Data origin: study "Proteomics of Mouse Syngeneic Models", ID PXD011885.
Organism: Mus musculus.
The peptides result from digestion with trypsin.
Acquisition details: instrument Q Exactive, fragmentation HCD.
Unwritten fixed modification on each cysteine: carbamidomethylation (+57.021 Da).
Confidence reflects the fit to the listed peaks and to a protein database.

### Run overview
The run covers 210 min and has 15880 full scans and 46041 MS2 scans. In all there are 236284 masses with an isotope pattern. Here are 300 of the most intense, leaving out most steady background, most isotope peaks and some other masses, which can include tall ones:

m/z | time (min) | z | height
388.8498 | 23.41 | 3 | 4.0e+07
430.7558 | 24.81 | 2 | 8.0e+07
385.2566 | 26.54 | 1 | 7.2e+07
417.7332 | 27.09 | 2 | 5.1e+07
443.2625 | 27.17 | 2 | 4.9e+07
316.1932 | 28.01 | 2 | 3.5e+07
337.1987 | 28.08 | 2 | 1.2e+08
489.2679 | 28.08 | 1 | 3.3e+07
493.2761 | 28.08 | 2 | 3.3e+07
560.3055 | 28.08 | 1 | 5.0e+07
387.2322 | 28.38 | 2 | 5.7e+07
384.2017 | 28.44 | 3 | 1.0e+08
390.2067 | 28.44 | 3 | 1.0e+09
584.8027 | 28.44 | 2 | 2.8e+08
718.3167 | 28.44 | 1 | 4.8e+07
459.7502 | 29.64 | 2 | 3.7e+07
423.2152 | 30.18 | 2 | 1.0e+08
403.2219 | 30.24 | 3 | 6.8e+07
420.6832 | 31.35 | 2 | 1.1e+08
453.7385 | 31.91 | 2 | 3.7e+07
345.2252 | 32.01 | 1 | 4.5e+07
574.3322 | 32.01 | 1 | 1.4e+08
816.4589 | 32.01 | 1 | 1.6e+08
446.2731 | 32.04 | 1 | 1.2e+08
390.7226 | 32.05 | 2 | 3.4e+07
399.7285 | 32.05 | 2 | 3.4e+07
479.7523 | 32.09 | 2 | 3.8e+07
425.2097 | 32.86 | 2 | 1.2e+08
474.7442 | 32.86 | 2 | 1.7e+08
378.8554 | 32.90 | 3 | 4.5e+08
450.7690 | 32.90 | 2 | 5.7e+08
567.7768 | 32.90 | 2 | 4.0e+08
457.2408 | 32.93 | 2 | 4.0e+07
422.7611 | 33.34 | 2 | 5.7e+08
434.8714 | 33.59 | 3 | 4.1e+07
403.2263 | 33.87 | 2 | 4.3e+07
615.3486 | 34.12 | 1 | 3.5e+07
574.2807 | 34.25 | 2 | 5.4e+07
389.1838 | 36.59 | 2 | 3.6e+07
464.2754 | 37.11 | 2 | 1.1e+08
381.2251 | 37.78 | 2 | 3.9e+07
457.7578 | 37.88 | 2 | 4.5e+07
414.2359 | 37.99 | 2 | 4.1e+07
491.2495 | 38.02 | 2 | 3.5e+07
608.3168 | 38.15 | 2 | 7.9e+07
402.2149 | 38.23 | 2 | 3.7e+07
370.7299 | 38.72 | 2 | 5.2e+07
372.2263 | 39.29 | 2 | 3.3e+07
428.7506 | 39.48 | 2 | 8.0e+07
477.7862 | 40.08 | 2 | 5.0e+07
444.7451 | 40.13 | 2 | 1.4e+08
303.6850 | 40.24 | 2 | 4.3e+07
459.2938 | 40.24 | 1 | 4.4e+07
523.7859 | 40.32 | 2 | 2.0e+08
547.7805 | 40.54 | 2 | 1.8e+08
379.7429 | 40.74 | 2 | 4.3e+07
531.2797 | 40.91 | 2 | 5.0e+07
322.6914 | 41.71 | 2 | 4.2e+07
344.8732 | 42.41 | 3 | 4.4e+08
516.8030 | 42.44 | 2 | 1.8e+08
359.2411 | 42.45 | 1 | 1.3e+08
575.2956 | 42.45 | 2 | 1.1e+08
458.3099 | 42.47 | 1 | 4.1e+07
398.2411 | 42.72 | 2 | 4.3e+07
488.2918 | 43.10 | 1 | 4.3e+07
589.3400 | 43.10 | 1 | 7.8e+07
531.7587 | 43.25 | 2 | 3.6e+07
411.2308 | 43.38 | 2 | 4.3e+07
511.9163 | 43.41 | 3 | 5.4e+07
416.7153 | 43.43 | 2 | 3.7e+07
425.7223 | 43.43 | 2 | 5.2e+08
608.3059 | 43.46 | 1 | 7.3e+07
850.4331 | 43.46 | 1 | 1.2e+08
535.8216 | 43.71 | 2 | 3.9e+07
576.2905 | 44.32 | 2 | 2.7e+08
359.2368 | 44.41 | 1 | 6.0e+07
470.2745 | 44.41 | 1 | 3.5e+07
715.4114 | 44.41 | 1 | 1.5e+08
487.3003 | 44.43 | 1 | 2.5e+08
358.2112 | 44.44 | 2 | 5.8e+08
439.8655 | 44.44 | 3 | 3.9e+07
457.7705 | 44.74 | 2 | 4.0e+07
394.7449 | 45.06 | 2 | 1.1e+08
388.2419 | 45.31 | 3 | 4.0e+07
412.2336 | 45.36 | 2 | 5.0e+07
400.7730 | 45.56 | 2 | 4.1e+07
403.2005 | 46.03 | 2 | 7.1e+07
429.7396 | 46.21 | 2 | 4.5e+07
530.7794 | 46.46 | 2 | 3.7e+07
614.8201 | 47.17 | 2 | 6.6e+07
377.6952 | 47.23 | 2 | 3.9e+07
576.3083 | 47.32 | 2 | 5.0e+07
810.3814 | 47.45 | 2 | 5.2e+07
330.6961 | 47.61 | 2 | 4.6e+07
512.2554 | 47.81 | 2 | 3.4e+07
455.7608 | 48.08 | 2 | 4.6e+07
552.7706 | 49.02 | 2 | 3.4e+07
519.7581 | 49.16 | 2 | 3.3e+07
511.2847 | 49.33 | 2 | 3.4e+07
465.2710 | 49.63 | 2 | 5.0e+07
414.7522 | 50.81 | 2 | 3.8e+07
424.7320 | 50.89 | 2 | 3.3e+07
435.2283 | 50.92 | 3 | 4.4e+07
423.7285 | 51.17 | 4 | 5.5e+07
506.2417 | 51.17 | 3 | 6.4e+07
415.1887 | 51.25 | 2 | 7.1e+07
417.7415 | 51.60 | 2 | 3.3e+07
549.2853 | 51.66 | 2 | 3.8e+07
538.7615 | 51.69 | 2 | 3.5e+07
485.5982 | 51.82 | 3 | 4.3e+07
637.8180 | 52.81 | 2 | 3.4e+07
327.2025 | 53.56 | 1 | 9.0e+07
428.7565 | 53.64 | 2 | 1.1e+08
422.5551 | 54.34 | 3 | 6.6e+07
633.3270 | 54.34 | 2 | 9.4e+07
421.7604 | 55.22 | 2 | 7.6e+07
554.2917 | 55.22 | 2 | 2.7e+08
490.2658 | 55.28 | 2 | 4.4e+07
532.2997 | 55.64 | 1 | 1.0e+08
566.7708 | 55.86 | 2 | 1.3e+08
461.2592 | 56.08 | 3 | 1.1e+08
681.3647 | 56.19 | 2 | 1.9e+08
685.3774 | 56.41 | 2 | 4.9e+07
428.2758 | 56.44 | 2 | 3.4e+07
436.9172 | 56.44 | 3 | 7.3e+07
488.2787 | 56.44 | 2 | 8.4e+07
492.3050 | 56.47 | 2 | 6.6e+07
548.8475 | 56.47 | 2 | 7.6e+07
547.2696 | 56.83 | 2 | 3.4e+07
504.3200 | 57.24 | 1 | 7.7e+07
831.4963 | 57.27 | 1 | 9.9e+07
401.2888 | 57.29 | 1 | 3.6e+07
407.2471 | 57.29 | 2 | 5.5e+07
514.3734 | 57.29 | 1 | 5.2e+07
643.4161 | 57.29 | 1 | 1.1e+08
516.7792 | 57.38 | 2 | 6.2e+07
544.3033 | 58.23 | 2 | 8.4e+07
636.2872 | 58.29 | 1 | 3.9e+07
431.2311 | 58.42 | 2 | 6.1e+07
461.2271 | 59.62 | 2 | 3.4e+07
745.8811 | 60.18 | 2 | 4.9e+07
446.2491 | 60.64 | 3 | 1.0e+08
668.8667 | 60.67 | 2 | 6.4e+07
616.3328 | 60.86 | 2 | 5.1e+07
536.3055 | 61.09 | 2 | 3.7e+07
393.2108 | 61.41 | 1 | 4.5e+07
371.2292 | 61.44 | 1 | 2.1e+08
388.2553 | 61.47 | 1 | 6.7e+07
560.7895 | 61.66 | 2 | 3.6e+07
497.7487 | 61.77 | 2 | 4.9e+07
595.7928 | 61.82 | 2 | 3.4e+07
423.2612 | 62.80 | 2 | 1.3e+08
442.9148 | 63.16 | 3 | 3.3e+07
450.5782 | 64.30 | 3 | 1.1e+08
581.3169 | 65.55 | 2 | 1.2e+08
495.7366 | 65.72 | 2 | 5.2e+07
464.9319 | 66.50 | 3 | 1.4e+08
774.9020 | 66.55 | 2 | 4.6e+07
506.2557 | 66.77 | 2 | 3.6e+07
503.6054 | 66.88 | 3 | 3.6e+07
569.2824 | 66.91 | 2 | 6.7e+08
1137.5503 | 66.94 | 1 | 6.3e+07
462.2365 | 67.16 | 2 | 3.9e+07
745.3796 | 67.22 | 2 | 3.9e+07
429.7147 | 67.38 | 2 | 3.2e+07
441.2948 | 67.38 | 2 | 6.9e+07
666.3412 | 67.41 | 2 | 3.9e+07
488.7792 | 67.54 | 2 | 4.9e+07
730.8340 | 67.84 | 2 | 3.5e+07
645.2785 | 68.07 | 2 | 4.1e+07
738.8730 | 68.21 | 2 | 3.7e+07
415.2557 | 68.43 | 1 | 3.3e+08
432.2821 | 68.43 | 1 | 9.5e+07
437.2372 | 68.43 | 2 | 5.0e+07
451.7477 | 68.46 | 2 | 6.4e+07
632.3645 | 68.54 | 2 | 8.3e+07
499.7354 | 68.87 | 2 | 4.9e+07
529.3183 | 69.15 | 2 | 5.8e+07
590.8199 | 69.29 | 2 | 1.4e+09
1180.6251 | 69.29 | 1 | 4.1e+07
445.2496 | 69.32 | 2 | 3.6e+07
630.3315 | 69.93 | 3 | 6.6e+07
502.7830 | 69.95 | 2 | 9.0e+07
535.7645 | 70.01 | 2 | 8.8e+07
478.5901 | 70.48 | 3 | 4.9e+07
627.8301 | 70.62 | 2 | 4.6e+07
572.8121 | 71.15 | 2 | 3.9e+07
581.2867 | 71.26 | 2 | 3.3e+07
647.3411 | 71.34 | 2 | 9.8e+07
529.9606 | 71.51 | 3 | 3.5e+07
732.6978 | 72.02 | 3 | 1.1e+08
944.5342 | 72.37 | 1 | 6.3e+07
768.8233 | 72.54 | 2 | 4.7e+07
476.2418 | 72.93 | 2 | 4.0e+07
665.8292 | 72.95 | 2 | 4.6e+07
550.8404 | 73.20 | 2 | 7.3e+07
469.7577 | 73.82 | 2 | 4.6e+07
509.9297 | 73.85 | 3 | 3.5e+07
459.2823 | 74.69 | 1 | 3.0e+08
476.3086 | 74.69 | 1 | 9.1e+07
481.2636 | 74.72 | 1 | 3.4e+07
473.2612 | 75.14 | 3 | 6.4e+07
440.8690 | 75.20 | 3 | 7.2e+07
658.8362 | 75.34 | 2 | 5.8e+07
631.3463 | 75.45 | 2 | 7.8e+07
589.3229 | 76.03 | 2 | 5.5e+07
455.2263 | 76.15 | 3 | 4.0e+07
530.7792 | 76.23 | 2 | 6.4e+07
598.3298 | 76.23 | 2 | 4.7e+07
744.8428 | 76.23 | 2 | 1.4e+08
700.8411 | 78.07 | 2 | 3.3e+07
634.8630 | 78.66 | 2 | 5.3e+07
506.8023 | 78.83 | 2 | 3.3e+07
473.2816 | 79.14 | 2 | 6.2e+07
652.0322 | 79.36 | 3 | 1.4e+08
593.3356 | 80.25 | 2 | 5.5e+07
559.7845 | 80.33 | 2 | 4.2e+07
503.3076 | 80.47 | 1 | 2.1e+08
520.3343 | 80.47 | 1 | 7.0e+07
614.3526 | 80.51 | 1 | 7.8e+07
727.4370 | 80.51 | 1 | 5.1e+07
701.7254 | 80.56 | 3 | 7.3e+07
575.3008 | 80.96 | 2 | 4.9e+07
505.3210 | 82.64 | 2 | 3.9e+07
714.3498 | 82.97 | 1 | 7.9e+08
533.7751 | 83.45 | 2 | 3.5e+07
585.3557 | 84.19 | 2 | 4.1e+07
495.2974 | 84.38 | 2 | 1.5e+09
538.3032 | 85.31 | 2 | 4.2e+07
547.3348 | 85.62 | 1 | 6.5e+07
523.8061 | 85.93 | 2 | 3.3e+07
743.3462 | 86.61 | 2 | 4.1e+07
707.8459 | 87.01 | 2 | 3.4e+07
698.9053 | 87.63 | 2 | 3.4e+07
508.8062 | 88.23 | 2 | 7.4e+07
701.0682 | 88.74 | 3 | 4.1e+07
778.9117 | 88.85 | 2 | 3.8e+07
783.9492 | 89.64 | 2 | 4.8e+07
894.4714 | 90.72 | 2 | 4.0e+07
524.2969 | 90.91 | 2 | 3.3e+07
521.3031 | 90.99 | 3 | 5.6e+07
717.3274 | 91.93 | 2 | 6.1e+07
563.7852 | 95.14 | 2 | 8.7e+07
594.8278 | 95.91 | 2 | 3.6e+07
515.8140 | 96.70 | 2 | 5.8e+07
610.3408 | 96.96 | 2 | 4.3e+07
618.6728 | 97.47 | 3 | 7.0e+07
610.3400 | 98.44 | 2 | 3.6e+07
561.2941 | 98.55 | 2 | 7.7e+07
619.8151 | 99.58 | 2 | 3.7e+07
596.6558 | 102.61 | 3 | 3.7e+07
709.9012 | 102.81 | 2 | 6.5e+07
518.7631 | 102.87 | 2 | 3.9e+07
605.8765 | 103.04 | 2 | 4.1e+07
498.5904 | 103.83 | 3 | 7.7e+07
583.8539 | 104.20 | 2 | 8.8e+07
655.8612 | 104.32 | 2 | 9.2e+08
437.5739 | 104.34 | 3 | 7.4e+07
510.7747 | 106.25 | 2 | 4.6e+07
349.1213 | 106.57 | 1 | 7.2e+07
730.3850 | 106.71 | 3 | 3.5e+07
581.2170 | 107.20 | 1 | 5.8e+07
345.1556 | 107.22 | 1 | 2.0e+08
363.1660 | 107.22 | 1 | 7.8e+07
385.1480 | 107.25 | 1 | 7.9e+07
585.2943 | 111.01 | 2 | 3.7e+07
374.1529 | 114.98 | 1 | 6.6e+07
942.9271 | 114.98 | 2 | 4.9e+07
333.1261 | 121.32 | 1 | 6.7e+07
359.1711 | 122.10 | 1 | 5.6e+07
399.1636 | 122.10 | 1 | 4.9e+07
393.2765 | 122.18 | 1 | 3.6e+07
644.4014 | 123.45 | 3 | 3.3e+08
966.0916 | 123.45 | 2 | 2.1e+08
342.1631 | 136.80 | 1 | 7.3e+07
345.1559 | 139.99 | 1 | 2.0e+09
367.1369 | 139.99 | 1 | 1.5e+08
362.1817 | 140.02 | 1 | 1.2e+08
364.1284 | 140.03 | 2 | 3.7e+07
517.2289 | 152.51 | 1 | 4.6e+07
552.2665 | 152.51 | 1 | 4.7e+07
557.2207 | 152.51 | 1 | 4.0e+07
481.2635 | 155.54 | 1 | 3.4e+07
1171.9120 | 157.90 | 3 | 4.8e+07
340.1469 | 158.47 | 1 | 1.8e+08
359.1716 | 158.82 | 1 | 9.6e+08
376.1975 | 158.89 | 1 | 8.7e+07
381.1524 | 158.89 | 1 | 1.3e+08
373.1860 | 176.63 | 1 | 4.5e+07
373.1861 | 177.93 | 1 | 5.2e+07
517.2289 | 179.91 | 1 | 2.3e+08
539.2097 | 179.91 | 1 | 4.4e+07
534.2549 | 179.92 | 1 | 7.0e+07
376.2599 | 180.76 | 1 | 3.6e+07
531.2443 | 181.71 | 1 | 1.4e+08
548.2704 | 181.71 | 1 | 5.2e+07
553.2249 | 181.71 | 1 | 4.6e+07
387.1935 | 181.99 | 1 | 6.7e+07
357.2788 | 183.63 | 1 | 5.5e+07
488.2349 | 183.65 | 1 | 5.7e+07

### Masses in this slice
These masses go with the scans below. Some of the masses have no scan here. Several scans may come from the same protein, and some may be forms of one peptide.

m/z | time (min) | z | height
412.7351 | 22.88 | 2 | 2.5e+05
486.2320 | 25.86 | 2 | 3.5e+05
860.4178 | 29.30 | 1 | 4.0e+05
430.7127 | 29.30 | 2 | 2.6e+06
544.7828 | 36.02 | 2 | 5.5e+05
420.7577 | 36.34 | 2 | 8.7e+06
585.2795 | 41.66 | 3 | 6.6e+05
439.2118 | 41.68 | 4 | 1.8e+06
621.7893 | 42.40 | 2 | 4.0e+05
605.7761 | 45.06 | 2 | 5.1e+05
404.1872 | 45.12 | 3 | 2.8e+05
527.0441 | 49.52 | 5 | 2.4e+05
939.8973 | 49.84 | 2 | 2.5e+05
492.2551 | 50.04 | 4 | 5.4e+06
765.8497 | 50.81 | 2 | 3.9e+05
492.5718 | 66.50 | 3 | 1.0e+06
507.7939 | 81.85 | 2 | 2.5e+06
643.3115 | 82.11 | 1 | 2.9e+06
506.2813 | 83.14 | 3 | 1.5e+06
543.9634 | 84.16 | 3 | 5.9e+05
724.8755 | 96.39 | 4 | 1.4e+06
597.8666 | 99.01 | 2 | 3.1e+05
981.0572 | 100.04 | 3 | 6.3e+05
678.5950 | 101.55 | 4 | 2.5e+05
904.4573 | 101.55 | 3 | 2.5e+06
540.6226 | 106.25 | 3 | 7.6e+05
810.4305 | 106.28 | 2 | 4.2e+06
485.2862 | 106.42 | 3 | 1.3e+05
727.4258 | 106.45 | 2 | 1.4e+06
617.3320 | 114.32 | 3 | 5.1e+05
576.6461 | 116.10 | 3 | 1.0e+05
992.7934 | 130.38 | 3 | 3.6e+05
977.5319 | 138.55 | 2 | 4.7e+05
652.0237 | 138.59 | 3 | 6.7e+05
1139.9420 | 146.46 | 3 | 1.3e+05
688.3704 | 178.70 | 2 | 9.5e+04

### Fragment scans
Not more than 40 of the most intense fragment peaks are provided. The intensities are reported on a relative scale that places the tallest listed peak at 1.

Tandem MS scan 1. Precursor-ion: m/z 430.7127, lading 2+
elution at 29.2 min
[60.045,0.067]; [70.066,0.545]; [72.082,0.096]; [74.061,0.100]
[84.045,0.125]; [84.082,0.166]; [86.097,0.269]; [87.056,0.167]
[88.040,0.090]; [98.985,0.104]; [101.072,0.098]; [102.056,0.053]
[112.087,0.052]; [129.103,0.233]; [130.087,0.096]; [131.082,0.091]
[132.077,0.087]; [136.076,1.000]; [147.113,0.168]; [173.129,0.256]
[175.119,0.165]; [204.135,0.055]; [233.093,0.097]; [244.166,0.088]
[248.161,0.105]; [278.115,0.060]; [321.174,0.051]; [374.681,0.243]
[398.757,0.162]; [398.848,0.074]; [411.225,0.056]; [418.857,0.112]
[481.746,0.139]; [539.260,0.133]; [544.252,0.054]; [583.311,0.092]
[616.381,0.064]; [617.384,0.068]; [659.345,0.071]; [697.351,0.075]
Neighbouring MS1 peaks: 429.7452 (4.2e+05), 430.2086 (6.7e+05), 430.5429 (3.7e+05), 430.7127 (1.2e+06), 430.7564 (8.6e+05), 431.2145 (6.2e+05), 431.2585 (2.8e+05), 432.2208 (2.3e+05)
Peak labels:
74.061 Imm-T
84.082 Imm-K-NH3
87.056 Imm-N
129.103 y1-H2O
130.087 y1-NH3
136.076 Imm-Y
147.113 y1
248.161 y2
278.115 b2
411.225 y3
583.311 y5
697.351 y6
Peptide: YNATYTK (99%)
From: 1-acyl-sn-glycerol-3-phosphate acyltransferase epsilon (Agpat5, Q9D1E8)

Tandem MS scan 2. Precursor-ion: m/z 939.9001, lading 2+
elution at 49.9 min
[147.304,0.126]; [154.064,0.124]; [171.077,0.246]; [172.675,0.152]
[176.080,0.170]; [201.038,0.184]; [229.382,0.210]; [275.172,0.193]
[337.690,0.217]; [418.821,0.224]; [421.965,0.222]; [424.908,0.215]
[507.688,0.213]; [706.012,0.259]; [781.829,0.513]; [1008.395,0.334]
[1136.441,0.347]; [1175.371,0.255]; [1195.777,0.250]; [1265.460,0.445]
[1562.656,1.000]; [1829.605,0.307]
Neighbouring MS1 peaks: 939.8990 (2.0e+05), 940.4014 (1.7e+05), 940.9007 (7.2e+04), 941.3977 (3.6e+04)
Peak labels:
781.829 y13 2+
1008.395 y8
1136.441 y9
1265.460 y10
1562.656 y13
Peptide: AGTSPSLEQDDEDEETR (90%)
From: Serine/threonine-protein kinase/endoribonuclease IRE1 (Ern1, Q9EQY0)

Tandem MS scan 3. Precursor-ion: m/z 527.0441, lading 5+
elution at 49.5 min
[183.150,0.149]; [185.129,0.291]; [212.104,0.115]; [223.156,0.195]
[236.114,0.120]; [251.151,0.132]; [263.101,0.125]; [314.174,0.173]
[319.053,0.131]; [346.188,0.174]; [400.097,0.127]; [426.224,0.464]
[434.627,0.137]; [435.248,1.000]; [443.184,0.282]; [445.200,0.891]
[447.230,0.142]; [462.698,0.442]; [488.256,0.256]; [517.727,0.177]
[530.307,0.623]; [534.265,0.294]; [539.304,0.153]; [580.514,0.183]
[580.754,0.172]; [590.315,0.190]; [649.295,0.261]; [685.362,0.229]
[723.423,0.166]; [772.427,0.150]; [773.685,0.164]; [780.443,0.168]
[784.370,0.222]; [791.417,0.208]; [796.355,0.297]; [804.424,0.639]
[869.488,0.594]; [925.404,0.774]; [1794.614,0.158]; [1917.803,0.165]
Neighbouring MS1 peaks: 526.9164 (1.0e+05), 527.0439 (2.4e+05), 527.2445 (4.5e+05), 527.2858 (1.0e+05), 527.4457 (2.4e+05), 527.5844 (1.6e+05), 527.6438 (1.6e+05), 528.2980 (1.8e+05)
Peak labels:
185.129 b2
314.174 b3
426.224 y3
539.304 y4
590.315 y10 2+
723.423 y6
Peptide: IAEPCSCVHCHTTHSMALIHNR (90%)
From: DNA replication licensing factor MCM4 (Mcm4, P49717)

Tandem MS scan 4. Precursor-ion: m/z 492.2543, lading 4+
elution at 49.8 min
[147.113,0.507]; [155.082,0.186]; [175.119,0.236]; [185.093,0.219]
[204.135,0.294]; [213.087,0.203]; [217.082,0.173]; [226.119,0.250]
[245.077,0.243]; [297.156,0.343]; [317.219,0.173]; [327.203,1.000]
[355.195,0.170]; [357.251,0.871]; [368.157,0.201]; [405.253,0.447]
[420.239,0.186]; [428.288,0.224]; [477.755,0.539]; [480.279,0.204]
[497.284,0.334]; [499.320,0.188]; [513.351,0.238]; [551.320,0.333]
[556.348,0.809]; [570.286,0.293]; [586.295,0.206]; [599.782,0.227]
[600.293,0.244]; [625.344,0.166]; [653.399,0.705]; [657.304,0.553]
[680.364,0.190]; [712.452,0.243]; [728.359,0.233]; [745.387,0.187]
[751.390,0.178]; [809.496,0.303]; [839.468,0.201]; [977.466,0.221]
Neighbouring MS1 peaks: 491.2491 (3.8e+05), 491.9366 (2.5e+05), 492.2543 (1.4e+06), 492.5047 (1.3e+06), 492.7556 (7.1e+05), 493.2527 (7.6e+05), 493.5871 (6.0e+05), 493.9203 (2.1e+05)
Peak labels:
147.113 y1
155.082 int(PG)
185.093 int(PD-CO)
213.087 int(PD)
217.082 int(DE-CO)
226.119 int(PGA)
245.077 int(DE)
297.156 int(PGAA)
327.203 y7 2+
357.251 y3
420.239 b7 2+
428.288 y4
477.755 b8 2+
497.284 b4
499.320 y5
556.348 y6
625.344 b5
653.399 y7
657.304 b11 2+
839.468 b7
Peptide: RKPDQTLDEDDPGAAPLK (99%)
From: Basigin (Bsg, P18572)
Probably co-isolated: ETAEAYLGK, charge 2, m/z 491.25; its peaks: y2 204.135, y3 317.219, y4 480.279, y5 551.320, y6 680.364

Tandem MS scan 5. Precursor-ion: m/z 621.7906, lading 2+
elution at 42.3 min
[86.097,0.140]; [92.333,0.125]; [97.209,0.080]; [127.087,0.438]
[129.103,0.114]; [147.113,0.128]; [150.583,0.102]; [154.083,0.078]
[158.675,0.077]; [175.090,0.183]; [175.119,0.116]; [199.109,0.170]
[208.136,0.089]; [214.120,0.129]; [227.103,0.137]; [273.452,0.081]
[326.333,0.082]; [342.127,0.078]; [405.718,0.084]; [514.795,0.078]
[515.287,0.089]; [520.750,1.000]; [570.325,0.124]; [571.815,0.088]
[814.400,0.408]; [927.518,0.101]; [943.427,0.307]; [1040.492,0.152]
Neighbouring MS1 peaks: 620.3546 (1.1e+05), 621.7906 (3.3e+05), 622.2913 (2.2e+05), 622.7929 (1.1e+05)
Peak labels:
129.103 y1-H2O
147.113 y1
175.090 a2
199.109 int(PT)
227.103 int(PE)
520.750 y10 2+
570.325 y6
814.400 y8
1040.492 y10
Peptide: AMPEDEPTGPAK (90%)
From: Probable ATP-dependent RNA helicase DDX27 (Ddx27, Q921N6)

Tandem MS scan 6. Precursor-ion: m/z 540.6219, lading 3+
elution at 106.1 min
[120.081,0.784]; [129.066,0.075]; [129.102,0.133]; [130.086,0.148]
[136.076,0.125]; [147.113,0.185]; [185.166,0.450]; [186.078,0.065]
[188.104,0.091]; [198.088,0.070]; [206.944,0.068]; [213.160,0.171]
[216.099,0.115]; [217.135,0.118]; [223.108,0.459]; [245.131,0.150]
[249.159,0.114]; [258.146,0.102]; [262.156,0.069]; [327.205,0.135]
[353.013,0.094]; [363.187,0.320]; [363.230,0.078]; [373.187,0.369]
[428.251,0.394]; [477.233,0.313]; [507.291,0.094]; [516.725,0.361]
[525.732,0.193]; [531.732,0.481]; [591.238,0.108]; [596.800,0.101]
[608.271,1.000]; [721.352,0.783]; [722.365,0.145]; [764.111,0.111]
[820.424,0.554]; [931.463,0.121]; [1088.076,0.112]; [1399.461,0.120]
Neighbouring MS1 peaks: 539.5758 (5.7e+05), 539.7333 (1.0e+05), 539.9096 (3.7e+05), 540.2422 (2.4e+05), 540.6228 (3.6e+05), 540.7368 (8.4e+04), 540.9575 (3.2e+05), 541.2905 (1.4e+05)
Peak labels:
120.081 Imm-F
129.102 y1-H2O
130.086 y1-NH3
147.113 y1
185.166 a2
188.104 int(NT-CO)
198.088 int(NT-H2O)
213.160 b2
216.099 int(NT)
217.135 int(PF-CO)
245.131 int(PF)
258.146 y2-H2O
327.205 b3
363.187 y3
373.187 int(PFQ)
428.251 b4
477.233 y4
507.291 b5-H2O
591.238 y5-NH3
596.800 y10 2+
608.271 y5
721.352 y6
820.424 y7
931.463 y8-NH3
Peptide: IVNTPFQVLMNSEK (99%)
From: Transmembrane 9 superfamily member 4 (Tm9sf4, Q8BH24)

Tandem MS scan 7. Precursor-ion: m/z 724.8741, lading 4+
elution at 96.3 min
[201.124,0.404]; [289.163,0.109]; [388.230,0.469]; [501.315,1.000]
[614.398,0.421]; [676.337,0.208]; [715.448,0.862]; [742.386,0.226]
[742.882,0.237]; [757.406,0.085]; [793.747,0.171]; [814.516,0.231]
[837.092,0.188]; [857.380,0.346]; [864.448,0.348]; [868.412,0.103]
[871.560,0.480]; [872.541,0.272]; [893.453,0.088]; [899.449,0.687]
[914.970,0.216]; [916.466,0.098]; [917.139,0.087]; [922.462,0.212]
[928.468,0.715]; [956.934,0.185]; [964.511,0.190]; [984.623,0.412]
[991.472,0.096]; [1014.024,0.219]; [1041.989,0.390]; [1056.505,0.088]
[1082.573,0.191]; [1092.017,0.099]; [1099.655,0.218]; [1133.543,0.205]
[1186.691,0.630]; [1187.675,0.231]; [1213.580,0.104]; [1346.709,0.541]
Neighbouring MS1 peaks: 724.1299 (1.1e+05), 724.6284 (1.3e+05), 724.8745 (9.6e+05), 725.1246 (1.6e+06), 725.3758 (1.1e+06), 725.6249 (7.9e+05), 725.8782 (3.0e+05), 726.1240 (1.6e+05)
Peak labels:
201.124 b2
289.163 y2
388.230 y3
501.315 y4
614.398 y5
715.448 y6
742.386 y13 2+
742.882 y13 2+ iso1
793.747 y22 3+
814.516 y7
837.092 b24 3+
864.448 y15 2+
899.449 y25 3+
914.970 y16 2+
928.468 y26 3+
956.934 b18 2+
964.511 y17 2+
984.623 y9
1041.989 b20 2+
1082.573 y19 2+
1099.655 y10
1186.691 y11
1346.709 y12
Peptide: LSSTESGAHVVTPFHCSDLGVTILVNR (99%)
From: Surfeit locus protein 1 (Surf1, P09925)

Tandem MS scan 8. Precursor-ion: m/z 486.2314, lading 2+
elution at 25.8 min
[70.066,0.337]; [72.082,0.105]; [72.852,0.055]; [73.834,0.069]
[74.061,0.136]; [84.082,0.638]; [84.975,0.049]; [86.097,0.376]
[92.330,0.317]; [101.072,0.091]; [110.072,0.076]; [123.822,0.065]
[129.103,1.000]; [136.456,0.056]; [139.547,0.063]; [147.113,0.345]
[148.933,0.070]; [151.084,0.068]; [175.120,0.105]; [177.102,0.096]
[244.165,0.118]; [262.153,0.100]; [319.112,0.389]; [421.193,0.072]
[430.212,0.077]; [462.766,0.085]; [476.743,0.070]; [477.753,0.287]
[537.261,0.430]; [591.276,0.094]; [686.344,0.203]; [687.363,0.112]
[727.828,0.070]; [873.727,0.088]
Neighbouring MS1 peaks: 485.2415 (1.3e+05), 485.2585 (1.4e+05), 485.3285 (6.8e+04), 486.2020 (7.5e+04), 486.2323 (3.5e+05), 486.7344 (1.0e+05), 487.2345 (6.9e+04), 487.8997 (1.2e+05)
Peak labels: -
Peptide: no peptide assigned

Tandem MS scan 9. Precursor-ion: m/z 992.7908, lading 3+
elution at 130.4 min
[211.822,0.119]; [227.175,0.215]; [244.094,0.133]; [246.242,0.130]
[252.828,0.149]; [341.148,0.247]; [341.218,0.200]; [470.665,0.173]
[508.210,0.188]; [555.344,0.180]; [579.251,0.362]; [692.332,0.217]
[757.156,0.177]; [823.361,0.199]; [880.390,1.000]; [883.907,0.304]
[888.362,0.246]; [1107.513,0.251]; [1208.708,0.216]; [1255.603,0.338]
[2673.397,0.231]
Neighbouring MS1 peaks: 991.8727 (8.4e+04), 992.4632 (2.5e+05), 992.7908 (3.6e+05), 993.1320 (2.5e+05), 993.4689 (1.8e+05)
Peak labels:
227.175 b2
244.094 int(NE)
341.148 int(PQD)
341.218 b3
508.210 y4
579.251 y5
692.332 y6
823.361 y7
880.390 y8
1107.513 y10
Peptide: LLNYVNEEPQDAN[Deamidated]GYFNLGMLAMDDK as its M+1 isotope (70%) or LLNYVN[Deamidated]EEPQDANGYFNLGMLAMDDK as its M+1 isotope (15%)
From: Protein O-mannosyl-transferase TMTC3 (Tmtc3, Q8BRH0)

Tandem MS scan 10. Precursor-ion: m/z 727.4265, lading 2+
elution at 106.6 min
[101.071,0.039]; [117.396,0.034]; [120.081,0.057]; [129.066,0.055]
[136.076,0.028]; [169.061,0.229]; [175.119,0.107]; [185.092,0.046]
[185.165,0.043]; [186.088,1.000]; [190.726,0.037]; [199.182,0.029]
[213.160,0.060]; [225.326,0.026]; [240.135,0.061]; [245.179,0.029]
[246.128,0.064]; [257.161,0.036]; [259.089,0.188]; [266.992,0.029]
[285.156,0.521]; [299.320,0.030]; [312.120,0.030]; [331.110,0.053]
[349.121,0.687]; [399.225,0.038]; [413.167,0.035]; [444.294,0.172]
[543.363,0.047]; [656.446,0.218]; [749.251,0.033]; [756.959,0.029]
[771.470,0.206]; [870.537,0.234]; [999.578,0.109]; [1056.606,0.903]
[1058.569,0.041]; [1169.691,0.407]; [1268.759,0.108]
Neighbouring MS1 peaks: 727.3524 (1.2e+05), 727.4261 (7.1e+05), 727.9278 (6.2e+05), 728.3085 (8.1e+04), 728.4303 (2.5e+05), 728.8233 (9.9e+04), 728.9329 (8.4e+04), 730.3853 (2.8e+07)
Peak labels:
101.071 Imm-Q
169.061 b2-NH3
175.119 y1
185.165 int(VL-CO)
186.088 b2
213.160 int(VL)
257.161 a3
285.156 b3
399.225 int(VLGE)
444.294 y4
543.363 y5
656.446 y6
771.470 y7
870.537 y8
999.578 y9
1056.606 y10
1169.691 y11
1268.759 y12
Peptide: GQVLGEVDLVGIVR (99%)
From: Surfeit locus protein 1 (Surf1, P09925)

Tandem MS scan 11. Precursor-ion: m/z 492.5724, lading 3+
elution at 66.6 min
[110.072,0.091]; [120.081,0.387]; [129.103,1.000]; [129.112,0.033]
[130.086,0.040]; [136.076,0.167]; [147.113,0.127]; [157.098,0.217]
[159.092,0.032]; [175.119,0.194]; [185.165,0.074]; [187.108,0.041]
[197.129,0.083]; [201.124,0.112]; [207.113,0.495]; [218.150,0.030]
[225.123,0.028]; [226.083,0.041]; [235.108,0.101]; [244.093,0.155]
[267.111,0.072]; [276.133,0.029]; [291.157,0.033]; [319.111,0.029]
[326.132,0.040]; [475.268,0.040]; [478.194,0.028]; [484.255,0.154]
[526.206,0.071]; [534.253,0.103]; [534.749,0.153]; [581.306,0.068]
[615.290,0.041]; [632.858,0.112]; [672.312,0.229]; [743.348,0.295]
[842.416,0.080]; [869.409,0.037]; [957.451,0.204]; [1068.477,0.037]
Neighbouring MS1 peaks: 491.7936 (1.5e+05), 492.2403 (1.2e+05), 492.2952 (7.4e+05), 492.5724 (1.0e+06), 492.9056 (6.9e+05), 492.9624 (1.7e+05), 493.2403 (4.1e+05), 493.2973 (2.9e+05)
Peak labels:
110.072 Imm-H
120.081 Imm-F
129.103 a2
130.086 y1-NH3
147.113 y1
157.098 b2
187.108 int(VS)
201.124 y2-NH3
207.113 int(SF-CO)
218.150 y2
235.108 int(SF)
244.093 int(QD)
276.133 int(FQ)
478.194 int(SFQD)
484.255 y4
534.253 y10-H2O 2+
534.749 y10-NH3 2+
615.290 y5
672.312 y6
743.348 y7
842.416 y8
957.451 y9
1068.477 y10-NH3
Peptide: GVSFQDVAGMHEAK (99%)
From: Mitochondrial inner membrane m-AAA protease component paraplegin (Spg7, Q3ULF4)

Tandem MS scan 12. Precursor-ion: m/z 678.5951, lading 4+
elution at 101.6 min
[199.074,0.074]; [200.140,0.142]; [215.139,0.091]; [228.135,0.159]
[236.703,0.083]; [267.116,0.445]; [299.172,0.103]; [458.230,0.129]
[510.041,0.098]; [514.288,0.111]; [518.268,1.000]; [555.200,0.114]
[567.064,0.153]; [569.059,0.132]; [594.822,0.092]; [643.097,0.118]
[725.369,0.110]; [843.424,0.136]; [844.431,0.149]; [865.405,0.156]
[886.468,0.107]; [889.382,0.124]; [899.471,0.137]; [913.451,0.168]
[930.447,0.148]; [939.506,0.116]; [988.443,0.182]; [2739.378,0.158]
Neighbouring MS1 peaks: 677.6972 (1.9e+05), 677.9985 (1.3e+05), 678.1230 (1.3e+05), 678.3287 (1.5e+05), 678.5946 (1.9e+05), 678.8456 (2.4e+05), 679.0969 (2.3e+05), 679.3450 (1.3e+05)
Peak labels:
215.139 b2
228.135 int(IGG)
458.230 b5
518.268 y5
939.506 y10
Peptide: ITGADPIFIDADFHSTAPGGPIGGQTR (60%)
From: Surfeit locus protein 1 (Surf1, P09925), if the peptide is right

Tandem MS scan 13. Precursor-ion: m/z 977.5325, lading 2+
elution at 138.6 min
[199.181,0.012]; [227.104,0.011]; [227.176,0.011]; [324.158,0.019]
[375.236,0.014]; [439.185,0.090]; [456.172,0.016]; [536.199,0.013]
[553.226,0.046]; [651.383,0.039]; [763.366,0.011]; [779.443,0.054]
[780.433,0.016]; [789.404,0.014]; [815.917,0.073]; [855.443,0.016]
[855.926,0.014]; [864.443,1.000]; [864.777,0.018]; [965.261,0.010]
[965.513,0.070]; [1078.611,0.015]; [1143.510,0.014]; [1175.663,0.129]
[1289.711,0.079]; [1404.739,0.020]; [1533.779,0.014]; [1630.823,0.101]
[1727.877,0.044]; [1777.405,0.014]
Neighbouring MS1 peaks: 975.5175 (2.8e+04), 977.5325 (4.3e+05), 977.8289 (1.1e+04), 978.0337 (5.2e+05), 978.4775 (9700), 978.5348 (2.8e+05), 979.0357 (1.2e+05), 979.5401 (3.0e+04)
Peak labels:
199.181 a2
227.104 int(PE)
227.176 b2
324.158 int(PPE)
375.236 y3
439.185 int(PPED)
456.172 int(PEDN)
553.226 int(PPEDN)
651.383 y5
779.443 y6
815.917 y13 2+
855.443 y14-H2O 2+
855.926 y14-NH3 2+
864.443 y14 2+
965.513 y7
1078.611 y8
1175.663 y9
1289.711 y10
1404.739 y11
1533.779 y12
1630.823 y13
1727.877 y14
Peptide: LLPPEDNPLWQYLLSR (99%)
From: Catechol O-methyltransferase domain-containing protein 1 (Comtd1, Q8BIG7)

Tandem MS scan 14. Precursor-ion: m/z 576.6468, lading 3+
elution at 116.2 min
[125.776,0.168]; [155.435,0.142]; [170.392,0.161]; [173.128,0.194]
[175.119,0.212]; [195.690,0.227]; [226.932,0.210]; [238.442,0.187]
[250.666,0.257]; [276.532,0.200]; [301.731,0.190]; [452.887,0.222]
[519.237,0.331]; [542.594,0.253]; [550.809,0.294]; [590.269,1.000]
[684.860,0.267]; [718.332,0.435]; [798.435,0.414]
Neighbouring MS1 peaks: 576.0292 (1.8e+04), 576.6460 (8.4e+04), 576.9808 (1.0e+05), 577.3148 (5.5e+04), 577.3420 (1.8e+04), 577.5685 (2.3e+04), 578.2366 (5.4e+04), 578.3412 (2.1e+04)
Peak labels:
175.119 y1
519.237 y4
590.269 y5
718.332 y6
798.435 b7
Peptide: LPFTIPELVQASPCR (90%)
From: Serine/threonine-protein kinase/endoribonuclease IRE1 (Ern1, Q9EQY0)

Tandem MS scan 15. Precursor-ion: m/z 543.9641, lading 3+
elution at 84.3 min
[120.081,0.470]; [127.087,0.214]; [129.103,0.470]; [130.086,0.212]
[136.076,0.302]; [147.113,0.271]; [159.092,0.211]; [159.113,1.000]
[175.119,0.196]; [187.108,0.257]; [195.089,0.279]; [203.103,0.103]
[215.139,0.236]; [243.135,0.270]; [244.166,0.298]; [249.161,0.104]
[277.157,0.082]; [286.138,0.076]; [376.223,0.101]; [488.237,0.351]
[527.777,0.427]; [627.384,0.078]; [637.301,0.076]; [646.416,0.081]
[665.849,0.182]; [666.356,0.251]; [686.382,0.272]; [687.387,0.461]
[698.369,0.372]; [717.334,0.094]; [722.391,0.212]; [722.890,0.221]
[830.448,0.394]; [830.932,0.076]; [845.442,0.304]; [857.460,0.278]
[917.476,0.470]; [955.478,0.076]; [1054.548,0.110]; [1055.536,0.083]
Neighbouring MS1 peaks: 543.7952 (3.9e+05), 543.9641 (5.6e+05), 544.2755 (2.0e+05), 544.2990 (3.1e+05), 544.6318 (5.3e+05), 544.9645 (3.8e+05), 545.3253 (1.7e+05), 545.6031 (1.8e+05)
Peak labels:
129.103 y1-H2O
130.086 y1-NH3
136.076 Imm-Y
147.113 y1
159.092 Imm-W
159.113 a2
187.108 b2
376.223 y4
527.777 y11 2+
665.849 y13 2+
666.356 y13 2+ iso1
722.391 y14 2+
722.890 y14 2+ iso1
917.476 y10
1054.548 y11
Peptide: SVIYIHGGGWALASAK (90%)
From: Neutral cholesterol ester hydrolase 1 (Nceh1, Q8BLF1)

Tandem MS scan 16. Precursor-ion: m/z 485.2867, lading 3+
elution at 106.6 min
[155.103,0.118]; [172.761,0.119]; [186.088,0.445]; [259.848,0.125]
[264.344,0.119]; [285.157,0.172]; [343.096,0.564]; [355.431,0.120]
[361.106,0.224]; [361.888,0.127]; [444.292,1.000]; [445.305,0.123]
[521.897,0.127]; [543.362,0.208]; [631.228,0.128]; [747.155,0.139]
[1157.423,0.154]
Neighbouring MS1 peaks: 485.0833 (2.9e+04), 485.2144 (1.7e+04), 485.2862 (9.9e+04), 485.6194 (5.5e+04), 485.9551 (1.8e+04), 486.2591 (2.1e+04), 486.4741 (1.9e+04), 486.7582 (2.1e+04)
Same neutral mass as scan 10, in a different charge state and at about the same time. Shared peaks include scan 10's b2, b3, y4 and y5.
Peak labels:
186.088 b2
285.157 b3
444.292 y4
543.362 y5
Peptide: GQVLGEVDLVGIVR (90%)
From: Surfeit locus protein 1 (Surf1, P09925)

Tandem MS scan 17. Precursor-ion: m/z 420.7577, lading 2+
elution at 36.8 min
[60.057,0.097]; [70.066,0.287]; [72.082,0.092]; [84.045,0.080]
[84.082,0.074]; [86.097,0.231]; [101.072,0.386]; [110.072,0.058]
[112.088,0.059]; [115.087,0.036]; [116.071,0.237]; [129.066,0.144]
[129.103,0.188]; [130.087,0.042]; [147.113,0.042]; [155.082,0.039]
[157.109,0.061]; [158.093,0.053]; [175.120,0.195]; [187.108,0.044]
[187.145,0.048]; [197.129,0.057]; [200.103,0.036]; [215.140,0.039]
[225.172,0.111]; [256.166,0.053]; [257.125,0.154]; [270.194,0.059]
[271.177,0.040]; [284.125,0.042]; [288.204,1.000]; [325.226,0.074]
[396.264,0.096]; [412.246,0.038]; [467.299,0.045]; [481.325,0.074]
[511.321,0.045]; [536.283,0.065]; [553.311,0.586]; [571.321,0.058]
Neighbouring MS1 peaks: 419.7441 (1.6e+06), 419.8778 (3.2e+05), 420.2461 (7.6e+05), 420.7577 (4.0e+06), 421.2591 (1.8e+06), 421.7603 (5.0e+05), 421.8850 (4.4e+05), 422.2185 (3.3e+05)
Peak labels: -
Peptide: no reliable match

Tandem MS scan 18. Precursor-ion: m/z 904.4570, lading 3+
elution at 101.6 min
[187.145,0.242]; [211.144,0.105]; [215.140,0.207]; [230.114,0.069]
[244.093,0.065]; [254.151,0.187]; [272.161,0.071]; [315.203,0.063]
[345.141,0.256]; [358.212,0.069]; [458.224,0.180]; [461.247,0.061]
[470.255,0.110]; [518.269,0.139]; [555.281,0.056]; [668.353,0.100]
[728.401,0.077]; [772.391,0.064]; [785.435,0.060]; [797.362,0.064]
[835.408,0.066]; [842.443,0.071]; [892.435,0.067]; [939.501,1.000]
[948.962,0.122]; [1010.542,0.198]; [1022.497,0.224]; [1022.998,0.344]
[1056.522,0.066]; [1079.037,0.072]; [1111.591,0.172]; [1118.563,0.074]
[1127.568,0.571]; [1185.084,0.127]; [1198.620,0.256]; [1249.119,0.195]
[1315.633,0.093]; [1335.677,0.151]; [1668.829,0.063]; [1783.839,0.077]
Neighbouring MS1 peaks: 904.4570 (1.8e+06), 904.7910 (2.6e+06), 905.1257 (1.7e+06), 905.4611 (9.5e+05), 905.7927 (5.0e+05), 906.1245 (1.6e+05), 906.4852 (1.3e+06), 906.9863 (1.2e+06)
Peak labels:
187.145 a2
211.144 int(PI)
215.140 b2
230.114 int(QT)
244.093 int(GAD)
254.151 b3-H2O
272.161 b3
345.141 int(TGAD)
358.212 int(PIF)
458.224 b5
461.247 y4
470.255 y10 2+
518.269 y5
555.281 b6
668.353 b7
728.401 y7
785.435 y8
842.443 y9
892.435 y18 2+
939.501 y10
948.962 y19 2+
1010.542 y11
1022.497 y20 2+
1022.998 y20 2+ iso1
1079.037 y21 2+
1111.591 y12
1118.563 y22-H2O 2+
1127.568 y22 2+
1185.084 y23 2+
1198.620 y13
1249.119 y25 2+
1335.677 y14
1668.829 y17
1783.839 y18
Peptide: ITGADPIFIDADFHSTAPGGPIGGQTR (99%)
From: Surfeit locus protein 1 (Surf1, P09925)

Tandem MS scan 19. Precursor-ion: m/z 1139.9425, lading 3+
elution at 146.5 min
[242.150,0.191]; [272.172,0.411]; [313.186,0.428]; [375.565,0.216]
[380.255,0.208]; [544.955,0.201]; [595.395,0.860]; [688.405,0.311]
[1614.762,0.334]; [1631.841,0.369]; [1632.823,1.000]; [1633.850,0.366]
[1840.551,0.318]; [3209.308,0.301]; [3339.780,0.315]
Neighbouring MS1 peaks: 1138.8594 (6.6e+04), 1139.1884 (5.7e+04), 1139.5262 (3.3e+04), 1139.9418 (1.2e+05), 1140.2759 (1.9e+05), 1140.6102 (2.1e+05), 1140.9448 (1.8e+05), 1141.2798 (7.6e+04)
Peak labels:
242.150 b2
272.172 y2
313.186 b3
595.395 y5
688.405 b6
1631.841 y14
Peptide: LQALVYPVLQALDFNTPSYQQSMNTPILPR (60%)
From: Neutral cholesterol ester hydrolase 1 (Nceh1, Q8BLF1), if the peptide is right

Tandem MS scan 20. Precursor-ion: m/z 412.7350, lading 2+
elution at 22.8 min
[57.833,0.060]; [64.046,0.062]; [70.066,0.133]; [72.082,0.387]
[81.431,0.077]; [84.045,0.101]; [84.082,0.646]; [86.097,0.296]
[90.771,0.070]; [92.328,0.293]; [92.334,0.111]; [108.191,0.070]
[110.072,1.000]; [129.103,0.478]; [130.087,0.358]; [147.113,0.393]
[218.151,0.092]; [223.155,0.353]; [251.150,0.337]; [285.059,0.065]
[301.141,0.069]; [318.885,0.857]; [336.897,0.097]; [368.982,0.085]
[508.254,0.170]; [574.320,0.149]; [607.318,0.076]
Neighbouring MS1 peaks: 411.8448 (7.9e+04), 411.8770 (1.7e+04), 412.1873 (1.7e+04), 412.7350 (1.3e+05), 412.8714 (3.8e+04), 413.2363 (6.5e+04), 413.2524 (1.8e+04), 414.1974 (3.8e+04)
Peak labels: -
Peptide: none found

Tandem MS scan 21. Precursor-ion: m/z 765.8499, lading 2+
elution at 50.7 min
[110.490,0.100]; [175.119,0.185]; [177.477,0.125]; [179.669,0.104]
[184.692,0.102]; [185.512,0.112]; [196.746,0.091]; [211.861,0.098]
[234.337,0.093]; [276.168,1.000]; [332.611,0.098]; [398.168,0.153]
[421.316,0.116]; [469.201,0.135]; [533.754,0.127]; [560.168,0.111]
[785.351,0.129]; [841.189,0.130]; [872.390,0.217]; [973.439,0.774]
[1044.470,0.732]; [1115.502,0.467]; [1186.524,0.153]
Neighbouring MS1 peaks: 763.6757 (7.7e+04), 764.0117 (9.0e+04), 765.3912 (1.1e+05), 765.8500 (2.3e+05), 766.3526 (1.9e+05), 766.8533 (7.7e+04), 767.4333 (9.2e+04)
Peak labels:
175.119 y1
398.168 b5-H2O
469.201 b6-H2O
785.351 y6
872.390 y7
973.439 y8
1044.470 y9
1115.502 y10
1186.524 y11
Peptide: GTEGAAATSSSCLYR (90%)
From: Protein ARV1 (Arv1, Q9D0U9)

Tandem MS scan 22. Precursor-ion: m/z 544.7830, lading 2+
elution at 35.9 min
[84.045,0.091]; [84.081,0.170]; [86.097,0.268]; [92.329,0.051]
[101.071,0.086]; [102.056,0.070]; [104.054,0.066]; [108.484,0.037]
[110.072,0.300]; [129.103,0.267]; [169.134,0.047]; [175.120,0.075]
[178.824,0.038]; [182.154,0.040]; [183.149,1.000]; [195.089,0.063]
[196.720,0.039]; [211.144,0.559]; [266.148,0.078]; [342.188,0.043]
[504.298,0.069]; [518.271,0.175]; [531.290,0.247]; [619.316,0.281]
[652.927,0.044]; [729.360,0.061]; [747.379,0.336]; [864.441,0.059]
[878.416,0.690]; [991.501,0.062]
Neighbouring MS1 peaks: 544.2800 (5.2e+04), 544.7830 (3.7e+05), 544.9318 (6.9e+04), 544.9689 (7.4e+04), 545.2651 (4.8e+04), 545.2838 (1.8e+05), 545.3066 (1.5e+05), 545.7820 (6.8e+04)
Peak labels:
84.045 Imm-Q-NH3
86.097 Imm-L/I
101.071 Imm-Q
104.054 Imm-M
175.120 y1
183.149 a2
211.144 b2
342.188 b3
518.271 y5
619.316 y6
729.360 b7
747.379 y7
878.416 y8
991.501 y9
Peptide: PIMQTTGNAR (99%)
From: Neutral cholesterol ester hydrolase 1 (Nceh1, Q8BLF1)

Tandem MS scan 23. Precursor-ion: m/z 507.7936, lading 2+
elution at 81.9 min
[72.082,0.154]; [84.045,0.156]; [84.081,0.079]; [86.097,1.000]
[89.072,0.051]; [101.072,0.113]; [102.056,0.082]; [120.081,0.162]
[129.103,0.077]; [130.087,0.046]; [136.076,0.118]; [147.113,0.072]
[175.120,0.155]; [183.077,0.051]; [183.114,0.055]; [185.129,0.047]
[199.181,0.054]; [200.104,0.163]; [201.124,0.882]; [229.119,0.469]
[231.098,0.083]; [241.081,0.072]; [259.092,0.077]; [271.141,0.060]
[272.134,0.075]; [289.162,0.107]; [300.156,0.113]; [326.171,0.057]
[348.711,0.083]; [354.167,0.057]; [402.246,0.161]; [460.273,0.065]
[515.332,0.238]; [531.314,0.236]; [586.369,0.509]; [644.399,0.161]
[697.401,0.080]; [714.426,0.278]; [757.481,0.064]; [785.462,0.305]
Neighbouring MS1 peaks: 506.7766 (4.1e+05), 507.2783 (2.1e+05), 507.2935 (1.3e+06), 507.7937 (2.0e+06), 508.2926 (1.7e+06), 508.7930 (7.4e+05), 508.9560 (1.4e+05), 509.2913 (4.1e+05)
Peak labels:
84.045 Imm-Q-NH3
86.097 Imm-L/I
101.072 Imm-Q
175.120 y1
185.129 int(LA)
200.104 int(AQ)
201.124 a2
229.119 b2
271.141 int(AQA)
272.134 y2-NH3
289.162 y2
300.156 b3
402.246 y3
515.332 y4
586.369 y5
697.401 y6-NH3
714.426 y6
785.462 y7
Peptide: DLAQALINR as its M+1 isotope (90%)
From: a variant or close relative of 28S rRNA (cytosine-C(5))-methyltransferase (Nop2, Q922K7)

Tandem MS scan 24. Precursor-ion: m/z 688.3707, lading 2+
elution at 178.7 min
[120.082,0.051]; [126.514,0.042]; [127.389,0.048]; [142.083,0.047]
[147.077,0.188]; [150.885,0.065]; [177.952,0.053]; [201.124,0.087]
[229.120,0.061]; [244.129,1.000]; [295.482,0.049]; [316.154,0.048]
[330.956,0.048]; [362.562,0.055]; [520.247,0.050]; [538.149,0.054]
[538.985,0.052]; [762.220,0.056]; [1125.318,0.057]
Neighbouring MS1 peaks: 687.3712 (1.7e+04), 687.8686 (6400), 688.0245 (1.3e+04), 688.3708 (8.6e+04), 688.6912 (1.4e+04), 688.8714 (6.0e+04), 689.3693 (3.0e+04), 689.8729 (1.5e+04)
Peak labels:
120.082 Imm-F
147.077 y1
201.124 a2
229.120 b2
244.129 y2
316.154 b3
Peptide: DLSALLAMFGLPQ (90%)
From: Peroxisomal targeting signal 1 receptor (Pex5, O09012)

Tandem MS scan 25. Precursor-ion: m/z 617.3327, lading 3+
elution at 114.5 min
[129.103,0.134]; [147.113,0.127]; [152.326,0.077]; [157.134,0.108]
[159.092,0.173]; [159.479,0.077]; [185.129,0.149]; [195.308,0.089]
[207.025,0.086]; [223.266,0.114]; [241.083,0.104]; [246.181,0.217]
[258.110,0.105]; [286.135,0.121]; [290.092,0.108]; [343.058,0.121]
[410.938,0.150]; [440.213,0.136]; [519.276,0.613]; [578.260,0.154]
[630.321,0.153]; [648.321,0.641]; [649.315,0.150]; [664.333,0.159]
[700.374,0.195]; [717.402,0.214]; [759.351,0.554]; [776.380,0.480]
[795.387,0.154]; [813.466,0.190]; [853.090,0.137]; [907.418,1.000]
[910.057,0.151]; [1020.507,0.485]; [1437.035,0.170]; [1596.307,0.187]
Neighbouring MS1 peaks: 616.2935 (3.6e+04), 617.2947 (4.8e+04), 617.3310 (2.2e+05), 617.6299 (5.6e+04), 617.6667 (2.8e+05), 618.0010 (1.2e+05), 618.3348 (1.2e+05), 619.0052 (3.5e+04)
Peak labels:
129.103 y1-H2O
147.113 y1
157.134 a2
185.129 b2
246.181 y2
258.110 int(QE)
519.276 y5
648.321 y6
700.374 b7-NH3
717.402 b7
759.351 y7-NH3
776.380 y7
907.418 y8
1020.507 y9
Peptide: LALFNSAILMQESGEVK (99%)
From: Protein O-mannosyl-transferase TMTC3 (Tmtc3, Q8BRH0)

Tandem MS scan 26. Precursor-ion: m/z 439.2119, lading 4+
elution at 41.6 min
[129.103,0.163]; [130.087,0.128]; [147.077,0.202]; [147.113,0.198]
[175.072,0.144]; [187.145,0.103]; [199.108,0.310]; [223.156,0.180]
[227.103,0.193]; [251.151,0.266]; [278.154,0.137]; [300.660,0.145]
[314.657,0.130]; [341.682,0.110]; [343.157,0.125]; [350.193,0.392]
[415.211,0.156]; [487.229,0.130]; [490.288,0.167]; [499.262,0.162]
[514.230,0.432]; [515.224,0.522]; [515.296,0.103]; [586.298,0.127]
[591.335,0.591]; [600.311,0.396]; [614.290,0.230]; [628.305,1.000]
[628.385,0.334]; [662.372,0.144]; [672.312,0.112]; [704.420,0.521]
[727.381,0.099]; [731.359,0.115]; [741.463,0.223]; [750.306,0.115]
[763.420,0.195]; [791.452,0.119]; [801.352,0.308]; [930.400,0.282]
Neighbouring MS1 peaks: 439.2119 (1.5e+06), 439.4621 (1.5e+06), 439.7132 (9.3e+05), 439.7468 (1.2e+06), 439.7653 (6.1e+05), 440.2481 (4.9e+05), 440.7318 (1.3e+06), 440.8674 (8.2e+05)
Peak labels:
129.103 y1-H2O
130.087 y1-NH3
147.113 y1
278.154 y2
314.657 b5 2+
343.157 y8 3+
415.211 y3
499.262 b4
514.230 y8 2+
515.224 int(DRNE)
600.311 a5
628.305 b5
672.312 y5
727.381 b6
750.306 int(PEEQEH)
801.352 y6
930.400 y7
Peptide: IDRNEVPEEQEHMK (99%)
From: 1-acyl-sn-glycerol-3-phosphate acyltransferase epsilon (Agpat5, Q9D1E8)
Probably co-isolated: SSLTTIEK, charge 2, m/z 439.75; its peaks: b2 175.072, y4 490.288, y5 591.335, y6 704.420, y7 791.452

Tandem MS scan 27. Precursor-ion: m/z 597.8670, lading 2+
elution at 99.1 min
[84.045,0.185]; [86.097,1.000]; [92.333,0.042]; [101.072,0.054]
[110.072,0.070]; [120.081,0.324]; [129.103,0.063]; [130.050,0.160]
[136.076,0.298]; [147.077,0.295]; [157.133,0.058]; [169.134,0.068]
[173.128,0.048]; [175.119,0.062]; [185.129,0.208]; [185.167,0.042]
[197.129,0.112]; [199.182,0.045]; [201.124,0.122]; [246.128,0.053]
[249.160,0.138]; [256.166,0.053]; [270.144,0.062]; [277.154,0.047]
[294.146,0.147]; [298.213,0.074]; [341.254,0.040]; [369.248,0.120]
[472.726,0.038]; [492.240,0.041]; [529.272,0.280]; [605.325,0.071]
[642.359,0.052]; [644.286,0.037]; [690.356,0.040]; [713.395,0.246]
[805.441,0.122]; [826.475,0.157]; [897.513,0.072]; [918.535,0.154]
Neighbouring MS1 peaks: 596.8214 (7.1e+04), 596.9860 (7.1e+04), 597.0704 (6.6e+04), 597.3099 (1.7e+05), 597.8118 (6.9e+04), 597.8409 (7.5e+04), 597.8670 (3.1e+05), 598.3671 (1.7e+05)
Peak labels:
84.045 Imm-E-H2O
86.097 Imm-L/I
157.133 a2
175.119 y1
185.129 b2
256.166 int(ALA)
298.213 b3
341.254 a4
369.248 b4
529.272 y5
642.359 y6
713.395 y7
826.475 y8
897.513 y9
Peptide: LALALALPEAGR (99%)
From: Catechol O-methyltransferase domain-containing protein 1 (Comtd1, Q8BIG7)

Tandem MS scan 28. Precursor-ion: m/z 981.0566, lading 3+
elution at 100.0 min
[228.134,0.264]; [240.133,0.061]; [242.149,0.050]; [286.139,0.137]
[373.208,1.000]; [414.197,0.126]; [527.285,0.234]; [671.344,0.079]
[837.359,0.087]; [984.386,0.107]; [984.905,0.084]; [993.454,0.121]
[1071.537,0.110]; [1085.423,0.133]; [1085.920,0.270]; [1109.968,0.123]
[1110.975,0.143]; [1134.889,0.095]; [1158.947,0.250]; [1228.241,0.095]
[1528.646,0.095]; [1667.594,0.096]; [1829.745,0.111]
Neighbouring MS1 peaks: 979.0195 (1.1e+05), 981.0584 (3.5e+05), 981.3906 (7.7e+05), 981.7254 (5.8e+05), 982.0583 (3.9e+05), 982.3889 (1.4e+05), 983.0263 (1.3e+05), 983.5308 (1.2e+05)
Peak labels: -
Peptide: none found

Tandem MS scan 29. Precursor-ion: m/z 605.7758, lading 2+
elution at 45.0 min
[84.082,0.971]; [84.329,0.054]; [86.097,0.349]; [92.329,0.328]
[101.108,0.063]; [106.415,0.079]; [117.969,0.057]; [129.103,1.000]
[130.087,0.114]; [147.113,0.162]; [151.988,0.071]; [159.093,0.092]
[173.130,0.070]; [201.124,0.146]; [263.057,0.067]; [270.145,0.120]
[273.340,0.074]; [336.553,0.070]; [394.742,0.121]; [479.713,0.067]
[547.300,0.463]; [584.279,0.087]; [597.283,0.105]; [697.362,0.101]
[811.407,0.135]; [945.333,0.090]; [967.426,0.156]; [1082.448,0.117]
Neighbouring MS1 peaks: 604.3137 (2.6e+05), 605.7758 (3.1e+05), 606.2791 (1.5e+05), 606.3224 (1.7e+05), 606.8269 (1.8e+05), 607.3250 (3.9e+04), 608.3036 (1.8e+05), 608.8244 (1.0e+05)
Peak labels:
84.082 Imm-K-NH3
101.108 a1
129.103 y1-H2O
130.087 y1-NH3
147.113 y1
159.093 Imm-W
967.426 y8
1082.448 y9
Peptide: KDSEAESWMK (90%)
From: Protein O-mannosyl-transferase TMTC3 (Tmtc3, Q8BRH0)

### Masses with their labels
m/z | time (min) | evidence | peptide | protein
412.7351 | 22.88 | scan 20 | not assigned | -
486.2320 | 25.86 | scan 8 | not assigned | -
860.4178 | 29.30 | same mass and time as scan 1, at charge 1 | YNATYTK | Agpat5
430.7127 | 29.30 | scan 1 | YNATYTK | Agpat5
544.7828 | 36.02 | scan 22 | PIMQTTGNAR | Nceh1
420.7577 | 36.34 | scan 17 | not assigned | -
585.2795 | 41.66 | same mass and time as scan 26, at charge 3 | IDRNEVPEEQEHMK | Agpat5
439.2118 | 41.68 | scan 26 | IDRNEVPEEQEHMK | Agpat5
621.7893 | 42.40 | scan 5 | AMPEDEPTGPAK | Ddx27
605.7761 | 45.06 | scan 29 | KDSEAESWMK | Tmtc3
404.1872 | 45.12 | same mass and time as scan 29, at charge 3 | KDSEAESWMK | Tmtc3
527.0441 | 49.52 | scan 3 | IAEPCSCVHCHTTHSMALIHNR | Mcm4
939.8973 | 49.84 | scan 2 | AGTSPSLEQDDEDEETR | Ern1
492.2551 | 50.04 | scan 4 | RKPDQTLDEDDPGAAPLK | Bsg
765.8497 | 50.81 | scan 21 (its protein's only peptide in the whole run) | GTEGAAATSSSCLYR | Arv1 (rests on one peptide)
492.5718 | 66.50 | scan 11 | GVSFQDVAGMHEAK | Spg7
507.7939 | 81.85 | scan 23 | DLAQALINR as its M+1 isotope | a variant or close relative of Nop2
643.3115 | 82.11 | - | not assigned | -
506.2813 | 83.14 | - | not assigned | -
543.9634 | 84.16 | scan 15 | SVIYIHGGGWALASAK | Nceh1
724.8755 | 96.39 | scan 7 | LSSTESGAHVVTPFHCSDLGVTILVNR | Surf1
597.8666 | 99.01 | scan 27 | LALALALPEAGR | Comtd1
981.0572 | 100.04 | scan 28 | not assigned | -
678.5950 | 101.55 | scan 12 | ITGADPIFIDADFHSTAPGGPIGGQTR (uncertain) | Surf1, if the peptide is right
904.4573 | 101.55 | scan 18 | ITGADPIFIDADFHSTAPGGPIGGQTR | Surf1
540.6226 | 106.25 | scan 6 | IVNTPFQVLMNSEK | Tm9sf4
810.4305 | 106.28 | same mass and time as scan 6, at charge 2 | IVNTPFQVLMNSEK | Tm9sf4
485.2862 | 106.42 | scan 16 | GQVLGEVDLVGIVR | Surf1
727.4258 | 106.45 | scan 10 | GQVLGEVDLVGIVR | Surf1
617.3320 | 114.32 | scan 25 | LALFNSAILMQESGEVK | Tmtc3
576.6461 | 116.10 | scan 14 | LPFTIPELVQASPCR | Ern1
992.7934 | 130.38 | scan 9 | LLNYVNEEPQDAN[Deamidated]GYFNLGMLAMDDK as its M+1 isotope (uncertain) | Tmtc3
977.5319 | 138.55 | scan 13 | LLPPEDNPLWQYLLSR | Comtd1
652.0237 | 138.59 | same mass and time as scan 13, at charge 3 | LLPPEDNPLWQYLLSR | Comtd1
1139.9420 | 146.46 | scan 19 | LQALVYPVLQALDFNTPSYQQSMNTPILPR (uncertain) | Nceh1, if the peptide is right
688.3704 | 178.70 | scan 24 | DLSALLAMFGLPQ | Pex5

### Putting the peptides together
- Scans 1 and 26: 2 peptides of 1-acyl-sn-glycerol-3-phosphate acyltransferase epsilon (Agpat5, Q9D1E8). These scans cover residues 177-183 and 266-279 of its 365 residues.
- Scans 2 and 14: 2 peptides of Serine/threonine-protein kinase/endoribonuclease IRE1 (Ern1, Q9EQY0). These scans cover residues 98-112 and 546-562 of its 977 residues.
- Scans 7, 10, 16 and 18: 3 peptides of Surfeit locus protein 1 (Surf1, P09925). These scans cover residues 159-185, 201-214 and 244-270 of its 306 residues. Scan 12 may belong here too.
- Scans 9, 25 and 29: 3 peptides of Protein O-mannosyl-transferase TMTC3 (Tmtc3, Q8BRH0). These scans cover residues 637-653 and 662-697 of its 920 residues.
- Scans 13 and 27: 2 peptides of Catechol O-methyltransferase domain-containing protein 1 (Comtd1, Q8BIG7). These scans cover residues 46-61 and 118-129 of its 262 residues.
- Scans 15 and 22: 2 peptides of Neutral cholesterol ester hydrolase 1 (Nceh1, Q8BLF1). These scans cover residues 108-123 and 302-311 of its 408 residues. Scan 19 may belong here too.